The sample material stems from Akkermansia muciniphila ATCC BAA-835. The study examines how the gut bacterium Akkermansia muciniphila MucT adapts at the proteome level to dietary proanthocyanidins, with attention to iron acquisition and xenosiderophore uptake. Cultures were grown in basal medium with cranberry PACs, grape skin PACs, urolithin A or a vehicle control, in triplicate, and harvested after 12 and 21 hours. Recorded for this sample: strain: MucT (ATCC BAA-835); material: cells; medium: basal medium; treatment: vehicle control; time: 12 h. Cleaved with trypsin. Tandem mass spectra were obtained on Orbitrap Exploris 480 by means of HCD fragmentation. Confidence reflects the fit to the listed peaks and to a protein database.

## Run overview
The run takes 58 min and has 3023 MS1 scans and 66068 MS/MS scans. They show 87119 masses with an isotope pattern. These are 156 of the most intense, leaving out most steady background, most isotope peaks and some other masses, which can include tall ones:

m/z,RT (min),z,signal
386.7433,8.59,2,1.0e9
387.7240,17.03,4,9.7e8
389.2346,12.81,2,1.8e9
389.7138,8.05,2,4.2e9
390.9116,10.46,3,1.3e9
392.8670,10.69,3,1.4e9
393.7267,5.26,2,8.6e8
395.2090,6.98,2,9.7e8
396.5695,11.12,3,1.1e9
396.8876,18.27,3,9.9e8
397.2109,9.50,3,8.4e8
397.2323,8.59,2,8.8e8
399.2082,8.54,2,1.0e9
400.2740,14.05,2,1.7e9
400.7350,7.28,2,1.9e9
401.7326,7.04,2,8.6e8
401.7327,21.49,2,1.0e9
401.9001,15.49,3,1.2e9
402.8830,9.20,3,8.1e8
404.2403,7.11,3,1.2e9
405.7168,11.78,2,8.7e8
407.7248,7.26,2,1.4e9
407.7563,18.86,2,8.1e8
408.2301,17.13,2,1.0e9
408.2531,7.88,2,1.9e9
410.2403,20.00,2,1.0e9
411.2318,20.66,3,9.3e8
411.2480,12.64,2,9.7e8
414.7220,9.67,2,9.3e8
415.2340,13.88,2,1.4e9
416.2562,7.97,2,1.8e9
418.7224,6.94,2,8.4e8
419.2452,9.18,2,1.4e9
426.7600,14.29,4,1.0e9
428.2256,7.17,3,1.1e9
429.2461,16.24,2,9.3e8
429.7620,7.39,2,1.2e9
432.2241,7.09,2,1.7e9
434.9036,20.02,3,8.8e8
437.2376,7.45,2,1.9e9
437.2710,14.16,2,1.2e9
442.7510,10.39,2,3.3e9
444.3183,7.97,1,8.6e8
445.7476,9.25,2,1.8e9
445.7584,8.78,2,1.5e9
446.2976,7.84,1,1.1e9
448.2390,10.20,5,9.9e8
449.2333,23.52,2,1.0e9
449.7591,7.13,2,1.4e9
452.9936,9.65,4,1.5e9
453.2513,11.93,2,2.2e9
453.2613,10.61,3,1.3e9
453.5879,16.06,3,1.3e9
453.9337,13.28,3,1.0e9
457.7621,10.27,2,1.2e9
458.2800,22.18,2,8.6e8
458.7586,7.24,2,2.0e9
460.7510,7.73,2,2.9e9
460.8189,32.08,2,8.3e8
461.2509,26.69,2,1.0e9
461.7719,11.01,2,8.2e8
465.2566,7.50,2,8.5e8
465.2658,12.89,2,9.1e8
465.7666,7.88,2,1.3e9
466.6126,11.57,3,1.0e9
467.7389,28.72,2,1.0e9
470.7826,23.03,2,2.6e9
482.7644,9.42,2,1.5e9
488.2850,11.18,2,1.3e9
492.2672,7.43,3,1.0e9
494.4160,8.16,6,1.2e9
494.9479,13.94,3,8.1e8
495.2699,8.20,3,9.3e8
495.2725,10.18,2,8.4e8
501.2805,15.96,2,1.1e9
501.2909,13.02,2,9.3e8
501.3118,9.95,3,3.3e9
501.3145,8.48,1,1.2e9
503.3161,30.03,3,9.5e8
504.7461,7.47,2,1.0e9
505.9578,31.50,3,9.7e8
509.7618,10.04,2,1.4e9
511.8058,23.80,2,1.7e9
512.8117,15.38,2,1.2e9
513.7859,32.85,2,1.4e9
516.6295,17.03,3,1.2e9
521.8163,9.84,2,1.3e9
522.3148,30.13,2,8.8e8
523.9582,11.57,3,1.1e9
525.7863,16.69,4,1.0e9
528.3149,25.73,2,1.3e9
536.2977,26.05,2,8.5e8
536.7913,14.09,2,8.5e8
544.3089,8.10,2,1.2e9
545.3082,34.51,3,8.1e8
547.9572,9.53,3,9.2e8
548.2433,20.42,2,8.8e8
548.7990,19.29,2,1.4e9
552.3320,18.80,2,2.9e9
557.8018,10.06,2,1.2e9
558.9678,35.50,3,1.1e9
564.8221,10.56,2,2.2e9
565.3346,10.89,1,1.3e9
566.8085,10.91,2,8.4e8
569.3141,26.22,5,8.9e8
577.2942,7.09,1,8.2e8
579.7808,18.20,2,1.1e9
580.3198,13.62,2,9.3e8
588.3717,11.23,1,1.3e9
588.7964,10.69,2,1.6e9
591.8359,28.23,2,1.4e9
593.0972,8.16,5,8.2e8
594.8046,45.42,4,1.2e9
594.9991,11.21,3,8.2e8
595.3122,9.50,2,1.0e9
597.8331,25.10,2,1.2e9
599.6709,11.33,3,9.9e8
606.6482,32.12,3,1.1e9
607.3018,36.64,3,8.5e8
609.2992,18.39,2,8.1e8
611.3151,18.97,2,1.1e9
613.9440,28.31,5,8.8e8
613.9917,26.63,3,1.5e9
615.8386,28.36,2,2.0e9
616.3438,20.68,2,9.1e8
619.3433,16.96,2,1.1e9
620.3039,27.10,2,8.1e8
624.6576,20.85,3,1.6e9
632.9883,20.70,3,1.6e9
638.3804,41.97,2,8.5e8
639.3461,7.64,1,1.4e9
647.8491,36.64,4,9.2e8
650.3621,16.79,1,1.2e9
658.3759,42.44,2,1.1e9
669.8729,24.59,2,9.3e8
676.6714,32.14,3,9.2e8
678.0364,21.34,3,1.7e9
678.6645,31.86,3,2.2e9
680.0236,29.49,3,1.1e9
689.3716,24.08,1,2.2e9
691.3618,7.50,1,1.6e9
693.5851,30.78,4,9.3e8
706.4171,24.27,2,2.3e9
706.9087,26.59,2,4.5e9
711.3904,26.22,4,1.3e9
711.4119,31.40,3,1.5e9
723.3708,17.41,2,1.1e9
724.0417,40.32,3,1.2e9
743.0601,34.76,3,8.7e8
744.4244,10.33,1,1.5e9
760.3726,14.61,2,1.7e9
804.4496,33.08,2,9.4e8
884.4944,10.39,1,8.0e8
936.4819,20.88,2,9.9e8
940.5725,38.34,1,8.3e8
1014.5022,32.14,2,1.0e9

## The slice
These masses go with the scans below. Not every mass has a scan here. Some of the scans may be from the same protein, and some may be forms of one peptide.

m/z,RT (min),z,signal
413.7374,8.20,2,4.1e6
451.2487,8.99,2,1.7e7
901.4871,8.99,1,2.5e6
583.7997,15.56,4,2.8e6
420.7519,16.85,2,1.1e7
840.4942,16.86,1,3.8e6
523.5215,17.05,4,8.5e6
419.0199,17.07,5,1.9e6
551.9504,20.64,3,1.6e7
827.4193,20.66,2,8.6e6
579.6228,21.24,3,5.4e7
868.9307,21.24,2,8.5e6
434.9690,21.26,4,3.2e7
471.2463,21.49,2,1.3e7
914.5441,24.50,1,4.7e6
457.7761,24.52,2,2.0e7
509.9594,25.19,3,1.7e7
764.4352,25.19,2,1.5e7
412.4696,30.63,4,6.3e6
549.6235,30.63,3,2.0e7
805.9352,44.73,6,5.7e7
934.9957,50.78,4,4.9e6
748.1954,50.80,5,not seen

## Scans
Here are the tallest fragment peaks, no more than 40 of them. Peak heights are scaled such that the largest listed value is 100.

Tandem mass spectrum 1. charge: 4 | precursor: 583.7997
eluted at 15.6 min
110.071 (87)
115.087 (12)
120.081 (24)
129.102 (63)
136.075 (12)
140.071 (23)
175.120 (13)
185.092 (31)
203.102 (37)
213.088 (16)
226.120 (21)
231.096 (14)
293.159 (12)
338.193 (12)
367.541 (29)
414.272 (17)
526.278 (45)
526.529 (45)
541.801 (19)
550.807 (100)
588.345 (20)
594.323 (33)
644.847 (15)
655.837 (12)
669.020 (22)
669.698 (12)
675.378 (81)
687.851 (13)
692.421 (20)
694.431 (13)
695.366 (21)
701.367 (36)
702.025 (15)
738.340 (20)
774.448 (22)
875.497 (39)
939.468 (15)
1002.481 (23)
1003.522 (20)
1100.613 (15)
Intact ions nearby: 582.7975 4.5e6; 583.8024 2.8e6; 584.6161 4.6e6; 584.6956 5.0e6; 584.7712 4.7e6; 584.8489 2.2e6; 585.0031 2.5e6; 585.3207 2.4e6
Proposed peptide: ETPPEKGGFTTSPQTVSGVKER
Conf.: 99%
Alternatives: nothing close
Source protein: Catalase (Amuc_2070, B2UPA8)
Assigned peaks: immonium F = 120.081, y1+ = 175.120, SP internal = 185.092, a2+ = 203.102, b2-H2O+ = 213.088, PQ internal = 226.120, b2+ = 231.096, y6++ = 338.193, y10+++ = 367.541, y20++++ = 526.278, y20++++ M+1 = 526.529, y10-H2O++ = 541.801, y10++ = 550.807, y5+ = 588.345, y11++ = 594.323, y12++ = 644.847, y19+++ = 669.020, y6+ = 675.378, y13++ = 695.366, y20+++ = 701.367, y7+ = 774.448, y8+ = 875.497, y10+ = 1100.613

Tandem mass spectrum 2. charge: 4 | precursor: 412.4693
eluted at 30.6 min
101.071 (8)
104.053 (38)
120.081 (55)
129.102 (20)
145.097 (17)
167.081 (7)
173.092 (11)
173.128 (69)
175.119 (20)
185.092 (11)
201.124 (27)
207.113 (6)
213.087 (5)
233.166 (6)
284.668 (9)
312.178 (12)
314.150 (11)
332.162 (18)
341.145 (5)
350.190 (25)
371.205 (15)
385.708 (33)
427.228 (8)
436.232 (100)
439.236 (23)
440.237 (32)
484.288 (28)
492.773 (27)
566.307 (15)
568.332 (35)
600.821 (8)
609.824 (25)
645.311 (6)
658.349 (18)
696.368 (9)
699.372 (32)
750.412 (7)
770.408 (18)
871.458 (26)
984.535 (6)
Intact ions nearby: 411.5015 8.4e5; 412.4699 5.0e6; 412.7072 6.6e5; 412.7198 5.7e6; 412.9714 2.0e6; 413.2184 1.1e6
Proposed peptide: SLMPSFITAMKQHR
Conf.: 98%
Alternatives: nothing close
Source protein: Catalase (Amuc_2070, B2UPA8)
Assigned peaks: immonium Q = 101.071, immonium M = 104.053, immonium F = 120.081, TA-CO internal = 145.097, PS-H2O internal = 167.081, TA internal = 173.092, a2+ = 173.128, y1+ = 175.119, PS internal = 185.092, b2+ = 201.124, y4++ = 284.668, y2+ = 312.178, b3-H2O+ = 314.150, b3+ = 332.162, y5++ = 350.190, y6++ = 385.708, y7-H2O++ = 427.228, y7++ = 436.232, y11+++ = 439.236, y3+ = 440.237, y8++ = 492.773, y9++ = 566.307, y4+ = 568.332, y10-H2O++ = 600.821, y10++ = 609.824, b6-H2O+ = 645.311, y11++ = 658.349, y5+ = 699.372, y6+ = 770.408, y7+ = 871.458, y8+ = 984.535

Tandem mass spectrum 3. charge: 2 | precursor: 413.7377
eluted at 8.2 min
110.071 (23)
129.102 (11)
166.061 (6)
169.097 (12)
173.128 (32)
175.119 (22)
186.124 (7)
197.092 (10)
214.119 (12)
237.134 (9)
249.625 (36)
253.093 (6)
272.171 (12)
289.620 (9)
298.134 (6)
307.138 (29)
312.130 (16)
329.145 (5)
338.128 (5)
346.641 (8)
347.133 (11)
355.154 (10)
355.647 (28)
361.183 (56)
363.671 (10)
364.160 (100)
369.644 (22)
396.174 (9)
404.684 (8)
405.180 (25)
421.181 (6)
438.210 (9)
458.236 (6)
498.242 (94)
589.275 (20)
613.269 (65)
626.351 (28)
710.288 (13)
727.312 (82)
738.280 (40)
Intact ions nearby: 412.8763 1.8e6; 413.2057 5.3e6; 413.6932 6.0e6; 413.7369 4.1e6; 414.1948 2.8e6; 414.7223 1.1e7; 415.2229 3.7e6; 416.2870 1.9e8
Proposed peptide: SLSKYTK
Conf.: 60%
Alternatives: anything else (40%)
Source protein: Catalase (Amuc_2070, B2UPA8), if the peptide is right
Assigned peaks: y1-H2O+ = 129.102, a2+ = 173.128, y5+ = 626.351

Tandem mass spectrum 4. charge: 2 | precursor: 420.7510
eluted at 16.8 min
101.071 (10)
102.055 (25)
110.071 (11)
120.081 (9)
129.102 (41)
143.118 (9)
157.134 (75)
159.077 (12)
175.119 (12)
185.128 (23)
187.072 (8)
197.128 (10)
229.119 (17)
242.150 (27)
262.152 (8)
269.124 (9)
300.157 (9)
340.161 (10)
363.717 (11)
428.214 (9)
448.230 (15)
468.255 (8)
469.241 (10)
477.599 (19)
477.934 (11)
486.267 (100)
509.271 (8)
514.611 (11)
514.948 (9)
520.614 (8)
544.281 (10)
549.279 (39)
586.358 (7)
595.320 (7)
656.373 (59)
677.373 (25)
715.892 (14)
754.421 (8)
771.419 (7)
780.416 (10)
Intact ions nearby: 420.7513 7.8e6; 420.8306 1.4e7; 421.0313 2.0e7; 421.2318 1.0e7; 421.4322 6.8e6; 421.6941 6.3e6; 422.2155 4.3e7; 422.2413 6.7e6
Proposed peptide: AIGLPGNAK
Conf.: 90%
Alternatives: nothing close
Source protein: Catalase (Amuc_2070, B2UPA8)
Assigned peaks: y1-H2O+ = 129.102, a2+ = 157.134, b2+ = 185.128, b3+ = 242.150, PGN internal = 269.124, PGNA internal = 340.161, y5-NH3+ = 469.241, y5+ = 486.267, y7+ = 656.373, b8-NH3+ = 677.373
Likely interfering peptide: IDAQLESGDRKPIKTWSR [z=5] - y1+ = 175.119, b2+ = 229.119, y2+ = 262.152, b3+ = 300.157, b4+ = 428.214, y3+ = 448.230, y4+ = 549.279

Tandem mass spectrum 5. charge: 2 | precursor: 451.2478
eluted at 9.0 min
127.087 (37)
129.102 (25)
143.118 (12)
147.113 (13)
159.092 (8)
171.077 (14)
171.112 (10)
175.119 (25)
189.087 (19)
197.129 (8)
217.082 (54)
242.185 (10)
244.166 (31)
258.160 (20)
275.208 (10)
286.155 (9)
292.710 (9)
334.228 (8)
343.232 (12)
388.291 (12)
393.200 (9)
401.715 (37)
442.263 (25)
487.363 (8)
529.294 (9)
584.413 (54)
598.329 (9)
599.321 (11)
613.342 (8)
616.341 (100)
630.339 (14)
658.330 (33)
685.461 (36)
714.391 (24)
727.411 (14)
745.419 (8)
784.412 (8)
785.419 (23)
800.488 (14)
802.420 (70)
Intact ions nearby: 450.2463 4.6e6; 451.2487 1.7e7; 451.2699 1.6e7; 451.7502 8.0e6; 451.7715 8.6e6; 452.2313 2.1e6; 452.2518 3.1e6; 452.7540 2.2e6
Proposed peptide: VWSREPK
Conf.: 99%
Alternatives: nothing close
Source protein: Catalase (Amuc_2070, B2UPA8)
Assigned peaks: y1-H2O+ = 129.102, y1+ = 147.113, immonium W = 159.092, y2+ = 244.166, a2+ = 258.160, b2+ = 286.155, y6-NH3++ = 393.200, y6++ = 401.715, y5-H2O+ = 598.329, y5-NH3+ = 599.321, y5+ = 616.341, a5+ = 630.339, b5+ = 658.330, y6-H2O+ = 784.412, y6+ = 802.420

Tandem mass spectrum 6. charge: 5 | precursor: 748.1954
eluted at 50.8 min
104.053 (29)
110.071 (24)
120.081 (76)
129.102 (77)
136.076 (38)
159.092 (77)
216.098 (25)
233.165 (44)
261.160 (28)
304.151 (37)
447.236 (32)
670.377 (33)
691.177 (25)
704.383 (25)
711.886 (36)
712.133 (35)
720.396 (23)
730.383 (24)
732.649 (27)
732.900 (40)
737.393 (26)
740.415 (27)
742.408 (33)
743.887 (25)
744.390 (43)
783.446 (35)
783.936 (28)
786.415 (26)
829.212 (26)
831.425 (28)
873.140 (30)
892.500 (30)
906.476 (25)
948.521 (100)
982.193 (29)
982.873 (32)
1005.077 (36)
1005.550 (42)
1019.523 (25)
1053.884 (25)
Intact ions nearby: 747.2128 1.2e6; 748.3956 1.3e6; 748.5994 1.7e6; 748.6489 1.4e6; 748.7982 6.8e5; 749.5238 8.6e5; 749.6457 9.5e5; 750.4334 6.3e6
Proposed peptide: LFWMSQTPVEQEHIINAFSFELGKVTRPYIR
Conf.: 60%
Alternatives: anything else (40%)
Source protein: Catalase (Amuc_2070, B2UPA8), if the peptide is right
Assigned peaks: immonium M = 104.053, immonium H = 110.071, immonium F = 120.081, immonium Y = 136.076, immonium W = 159.092, a2+ = 233.165, b2+ = 261.160, b3+ = 447.236, y13++ = 783.446, y15++ = 892.500, y24+++ = 948.521, y25+++ = 982.193, y27+++ = 1053.884

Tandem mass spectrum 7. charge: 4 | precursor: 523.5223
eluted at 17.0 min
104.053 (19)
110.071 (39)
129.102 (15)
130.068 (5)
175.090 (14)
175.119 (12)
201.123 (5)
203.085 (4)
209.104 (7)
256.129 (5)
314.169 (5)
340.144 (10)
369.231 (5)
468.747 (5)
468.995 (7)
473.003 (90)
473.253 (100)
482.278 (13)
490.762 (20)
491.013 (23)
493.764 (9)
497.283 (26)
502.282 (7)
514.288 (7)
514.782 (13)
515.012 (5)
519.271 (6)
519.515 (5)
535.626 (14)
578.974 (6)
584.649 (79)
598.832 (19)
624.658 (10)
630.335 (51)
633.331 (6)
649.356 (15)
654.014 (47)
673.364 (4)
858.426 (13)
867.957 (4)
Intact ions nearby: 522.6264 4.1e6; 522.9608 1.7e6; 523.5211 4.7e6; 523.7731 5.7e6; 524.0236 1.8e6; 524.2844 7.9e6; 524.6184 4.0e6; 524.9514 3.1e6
Proposed peptide: MAHFDQERIPERVVHAR
Conf.: 99%
Alternatives: nothing close
Source protein: Catalase (Amuc_2070, B2UPA8)
Assigned peaks: immonium M = 104.053, immonium H = 110.071, a2+ = 175.090, y1+ = 175.119, b2+ = 203.085, AH internal = 209.104, b3+ = 340.144, y6++ = 369.231, y15++++ = 473.003, y15++++ M+1 = 473.253, y16++++ = 490.762, y16++++ M+1 = 491.013, y12+++ = 497.283, y13+++ = 535.626, y14+++ = 584.649, y15+++ = 630.335, y16+++ = 654.014, y14-NH3++ = 867.957

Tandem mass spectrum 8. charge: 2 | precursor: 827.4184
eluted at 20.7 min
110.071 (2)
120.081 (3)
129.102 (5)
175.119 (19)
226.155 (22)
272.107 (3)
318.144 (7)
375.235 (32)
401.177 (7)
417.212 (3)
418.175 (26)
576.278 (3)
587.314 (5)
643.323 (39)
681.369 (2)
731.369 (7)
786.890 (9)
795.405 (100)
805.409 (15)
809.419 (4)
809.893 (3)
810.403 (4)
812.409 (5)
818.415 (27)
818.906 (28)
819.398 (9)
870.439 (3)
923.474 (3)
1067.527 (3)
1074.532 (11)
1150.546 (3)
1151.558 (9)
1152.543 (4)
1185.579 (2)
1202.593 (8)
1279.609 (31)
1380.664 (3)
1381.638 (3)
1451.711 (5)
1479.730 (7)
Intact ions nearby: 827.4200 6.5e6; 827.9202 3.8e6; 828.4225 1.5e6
Proposed peptide: FSTVQGFRGSPDTVR
Conf.: 90%
Alternatives: nothing close
Source protein: Catalase (Amuc_2070, B2UPA8)
Assigned peaks: immonium F = 120.081, y1+ = 175.119, b3-H2O+ = 318.144, y3+ = 375.235, b4-H2O+ = 417.212, y5+ = 587.314, y7+ = 731.369, parent-H2O++ = 818.415, parent-NH3++ = 818.906, y8-NH3+ = 870.439, b8+ = 923.474, b10+ = 1067.527, y10-NH3+ = 1074.532, y11-NH3+ = 1202.593, b12+ = 1279.609, b13+ = 1380.664, b14+ = 1479.730

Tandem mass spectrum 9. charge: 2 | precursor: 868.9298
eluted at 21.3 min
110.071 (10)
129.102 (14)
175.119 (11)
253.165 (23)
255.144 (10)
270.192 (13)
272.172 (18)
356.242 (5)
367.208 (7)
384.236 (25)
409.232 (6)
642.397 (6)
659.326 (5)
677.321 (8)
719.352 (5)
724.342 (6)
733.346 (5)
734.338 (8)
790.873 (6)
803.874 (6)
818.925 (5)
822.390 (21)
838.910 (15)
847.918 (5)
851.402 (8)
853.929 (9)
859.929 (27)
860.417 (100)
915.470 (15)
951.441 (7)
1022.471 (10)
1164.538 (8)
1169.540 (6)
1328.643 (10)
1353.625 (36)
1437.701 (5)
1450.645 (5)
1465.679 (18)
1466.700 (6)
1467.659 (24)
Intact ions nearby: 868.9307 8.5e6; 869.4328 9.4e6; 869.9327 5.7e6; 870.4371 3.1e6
Proposed peptide: LRNPSFAEYYSHPR
Conf.: 99%
Alternatives: nothing close
Source protein: Catalase (Amuc_2070, B2UPA8)
Assigned peaks: immonium H = 110.071, y1+ = 175.119, b2-NH3+ = 253.165, y2-NH3+ = 255.144, b2+ = 270.192, y2+ = 272.172, a3+ = 356.242, b3-NH3+ = 367.208, b3+ = 384.236, y3+ = 409.232, y5+ = 659.326, y11++ = 677.321, b12-H2O++ = 724.342, b12++ = 733.346, y12++ = 734.338, y13-NH3++ = 803.874, y6+ = 822.390, parent-H2O++ = 859.929, parent-NH3++ = 860.417, b8+ = 915.470, y7+ = 951.441, y8+ = 1022.471, y9+ = 1169.540, y11+ = 1353.625, a12+ = 1437.701, y12-NH3+ = 1450.645, b12+ = 1465.679, y12+ = 1467.659

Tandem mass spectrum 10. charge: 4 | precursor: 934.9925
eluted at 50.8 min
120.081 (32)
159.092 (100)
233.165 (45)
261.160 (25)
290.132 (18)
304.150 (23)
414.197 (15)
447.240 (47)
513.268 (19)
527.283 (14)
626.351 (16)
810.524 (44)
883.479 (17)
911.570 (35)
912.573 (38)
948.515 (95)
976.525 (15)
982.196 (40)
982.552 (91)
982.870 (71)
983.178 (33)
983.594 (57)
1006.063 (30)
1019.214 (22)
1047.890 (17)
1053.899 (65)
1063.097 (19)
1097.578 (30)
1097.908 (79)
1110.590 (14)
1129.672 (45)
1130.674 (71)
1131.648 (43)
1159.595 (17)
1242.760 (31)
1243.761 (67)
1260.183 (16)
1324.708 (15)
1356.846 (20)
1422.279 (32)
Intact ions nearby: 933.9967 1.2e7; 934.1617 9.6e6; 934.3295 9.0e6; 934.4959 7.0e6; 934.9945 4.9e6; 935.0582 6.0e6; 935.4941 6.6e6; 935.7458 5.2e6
Proposed peptide: LFWMSQTPVEQEHIINAFSFELGKVTRPYIR
Conf.: 60%
Alternatives: anything else (40%)
Source protein: Catalase (Amuc_2070, B2UPA8), if the peptide is right
Assigned peaks: immonium F = 120.081, immonium W = 159.092, a2+ = 233.165, b2+ = 261.160, SQTP internal = 414.197, b3+ = 447.240, y15-H2O++ = 883.479, y24+++ = 948.515, y25+++ = 982.196, y17++ = 1006.063, y27+++ = 1053.899, y28+++ = 1097.578, y28+++ M+1 = 1097.908, y29+++ = 1159.595, y24++ = 1422.279
Likely interfering peptide: VAVNEILFATPAVAAIIR [z=2] - b5+ = 513.268, b6+ = 626.351, y8+ = 810.524, y9+ = 911.570, y11+ = 1129.672, y12+ = 1242.760

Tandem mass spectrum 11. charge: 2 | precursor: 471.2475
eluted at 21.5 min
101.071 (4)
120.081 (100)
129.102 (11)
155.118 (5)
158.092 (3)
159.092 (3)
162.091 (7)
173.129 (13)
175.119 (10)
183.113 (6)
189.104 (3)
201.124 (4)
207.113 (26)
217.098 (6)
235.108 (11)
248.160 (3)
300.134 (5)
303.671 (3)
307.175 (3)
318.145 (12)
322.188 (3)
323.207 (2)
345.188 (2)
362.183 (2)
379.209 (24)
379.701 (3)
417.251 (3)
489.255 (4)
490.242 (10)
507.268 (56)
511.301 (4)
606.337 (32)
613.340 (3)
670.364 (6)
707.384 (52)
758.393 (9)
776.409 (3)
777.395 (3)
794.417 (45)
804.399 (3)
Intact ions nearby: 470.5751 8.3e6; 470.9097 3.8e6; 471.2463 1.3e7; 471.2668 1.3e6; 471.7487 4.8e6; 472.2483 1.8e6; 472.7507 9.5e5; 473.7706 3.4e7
Proposed peptide: FSTVQGFR
Conf.: 99%
Alternatives: nothing close
Source protein: Catalase (Amuc_2070, B2UPA8)
Assigned peaks: immonium Q = 101.071, immonium F = 120.081, y1-NH3+ = 158.092, TV-CO internal = 173.129, y1+ = 175.119, TV-H2O internal = 183.113, TV internal = 201.124, a2+ = 207.113, b2-H2O+ = 217.098, b2+ = 235.108, y5++ = 303.671, b3-H2O+ = 318.145, y2+ = 322.188, y6-H2O++ = 345.188, y3-NH3+ = 362.183, y3+ = 379.209, y4-H2O+ = 489.255, y4-NH3+ = 490.242, y4+ = 507.268, y5+ = 606.337, y6+ = 707.384, y7-H2O+ = 776.409, y7-NH3+ = 777.395, y7+ = 794.417

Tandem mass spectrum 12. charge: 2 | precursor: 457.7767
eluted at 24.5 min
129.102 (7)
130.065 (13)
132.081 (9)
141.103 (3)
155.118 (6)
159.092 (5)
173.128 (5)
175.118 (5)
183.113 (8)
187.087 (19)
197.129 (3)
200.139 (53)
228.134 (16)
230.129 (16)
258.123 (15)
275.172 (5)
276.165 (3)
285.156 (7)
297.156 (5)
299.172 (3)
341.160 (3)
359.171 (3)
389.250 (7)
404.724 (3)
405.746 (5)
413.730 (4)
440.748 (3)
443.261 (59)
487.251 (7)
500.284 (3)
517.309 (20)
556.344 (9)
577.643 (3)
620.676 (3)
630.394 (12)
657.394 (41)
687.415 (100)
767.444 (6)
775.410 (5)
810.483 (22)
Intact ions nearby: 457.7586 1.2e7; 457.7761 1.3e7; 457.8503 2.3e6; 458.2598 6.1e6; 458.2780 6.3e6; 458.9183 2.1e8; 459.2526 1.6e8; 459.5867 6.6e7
Proposed peptide: NLGIQLTR
Conf.: 99%
Alternatives: nothing close
Source protein: Catalase (Amuc_2070, B2UPA8)
Assigned peaks: y1+ = 175.118, a2+ = 200.139, b2+ = 228.134, y2+ = 276.165, b3+ = 285.156, GIQ internal = 299.172, y3+ = 389.250, y4-NH3+ = 500.284, y4+ = 517.309, y5+ = 630.394, y6+ = 687.415
Likely interfering peptide: AWTIPAGAK [z=2] - b2+ = 258.123, y3+ = 275.172, b3+ = 359.171, y5+ = 443.261, y6+ = 556.344, y7+ = 657.394

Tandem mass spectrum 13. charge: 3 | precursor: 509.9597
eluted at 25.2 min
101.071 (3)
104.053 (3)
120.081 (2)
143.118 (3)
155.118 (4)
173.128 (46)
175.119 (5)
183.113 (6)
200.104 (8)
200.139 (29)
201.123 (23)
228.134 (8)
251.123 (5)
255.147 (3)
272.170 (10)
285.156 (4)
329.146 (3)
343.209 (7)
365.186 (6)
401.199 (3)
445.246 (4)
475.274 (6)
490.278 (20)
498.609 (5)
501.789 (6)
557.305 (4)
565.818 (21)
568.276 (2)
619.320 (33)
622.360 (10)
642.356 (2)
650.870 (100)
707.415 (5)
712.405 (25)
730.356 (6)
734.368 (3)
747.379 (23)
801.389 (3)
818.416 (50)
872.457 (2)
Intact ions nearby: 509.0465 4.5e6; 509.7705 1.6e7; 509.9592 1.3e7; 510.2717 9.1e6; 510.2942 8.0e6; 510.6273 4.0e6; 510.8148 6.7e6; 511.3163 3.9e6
Against scan 12, the neutral mass is about 613.32 Da heavier. Recurring here: scan 12's b2+, b3+ and y1+.
Proposed peptide: NLGIQLTREQLSR
Conf.: 99%
Alternatives: nothing close
Source protein: Catalase (Amuc_2070, B2UPA8)
Assigned peaks: immonium Q = 101.071, y1+ = 175.119, a2+ = 200.139, b2+ = 228.134, b3+ = 285.156, y7++ = 445.246, y8++ = 501.789, y9-NH3++ = 557.305, y9++ = 565.818, y10++ = 622.360, y11-NH3++ = 642.356, y11++ = 650.870, y12++ = 707.415, y7-NH3+ = 872.457
Likely interfering peptide: SLAQEFAPR [z=2] - b2+ = 201.123, y2+ = 272.170, y3+ = 343.209, y4+ = 490.278, y5+ = 619.320, y6+ = 747.379, y7+ = 818.416

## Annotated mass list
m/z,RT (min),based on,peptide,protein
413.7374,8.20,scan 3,SLSKYTK (uncertain),"Catalase (B2UPA8), if the peptide is right"
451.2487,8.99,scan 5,VWSREPK,Catalase (B2UPA8)
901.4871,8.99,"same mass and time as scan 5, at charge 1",VWSREPK,Catalase (B2UPA8)
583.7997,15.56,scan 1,ETPPEKGGFTTSPQTVSGVKER,Catalase (B2UPA8)
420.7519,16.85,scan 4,AIGLPGNAK,Catalase (B2UPA8)
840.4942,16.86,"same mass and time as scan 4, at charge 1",AIGLPGNAK,Catalase (B2UPA8)
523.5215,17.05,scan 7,MAHFDQERIPERVVHAR,Catalase (B2UPA8)
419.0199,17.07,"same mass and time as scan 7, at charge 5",MAHFDQERIPERVVHAR,Catalase (B2UPA8)
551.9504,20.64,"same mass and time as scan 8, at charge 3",FSTVQGFRGSPDTVR,Catalase (B2UPA8)
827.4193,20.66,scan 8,FSTVQGFRGSPDTVR,Catalase (B2UPA8)
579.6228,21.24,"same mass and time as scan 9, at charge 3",LRNPSFAEYYSHPR,Catalase (B2UPA8)
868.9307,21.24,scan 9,LRNPSFAEYYSHPR,Catalase (B2UPA8)
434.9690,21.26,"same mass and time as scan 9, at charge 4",LRNPSFAEYYSHPR,Catalase (B2UPA8)
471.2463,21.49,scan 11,FSTVQGFR,Catalase (B2UPA8)
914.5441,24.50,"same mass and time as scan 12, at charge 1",NLGIQLTR,Catalase (B2UPA8)
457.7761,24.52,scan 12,NLGIQLTR,Catalase (B2UPA8)
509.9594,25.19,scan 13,NLGIQLTREQLSR,Catalase (B2UPA8)
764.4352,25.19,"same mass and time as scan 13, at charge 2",NLGIQLTREQLSR,Catalase (B2UPA8)
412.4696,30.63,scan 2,SLMPSFITAMKQHR,Catalase (B2UPA8)
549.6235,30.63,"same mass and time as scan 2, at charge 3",SLMPSFITAMKQHR,Catalase (B2UPA8)
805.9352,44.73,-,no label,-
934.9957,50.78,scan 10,LFWMSQTPVEQEHIINAFSFELGKVTRPYIR (uncertain),"Catalase (B2UPA8), if the peptide is right"
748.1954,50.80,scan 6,LFWMSQTPVEQEHIINAFSFELGKVTRPYIR (uncertain),"Catalase (B2UPA8), if the peptide is right"

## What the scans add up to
- Scans 1, 2, 4, 5, 7, 8, 9, 11, 12 and 13: 10 peptides of Catalase (Amuc_2070, B2UPA8). These scans cover residues 112-128, 164-178, 470-505, 557-569, 692-700 and 725-745 of its 751 residues. Scans 3, 6 and 10 may belong here too.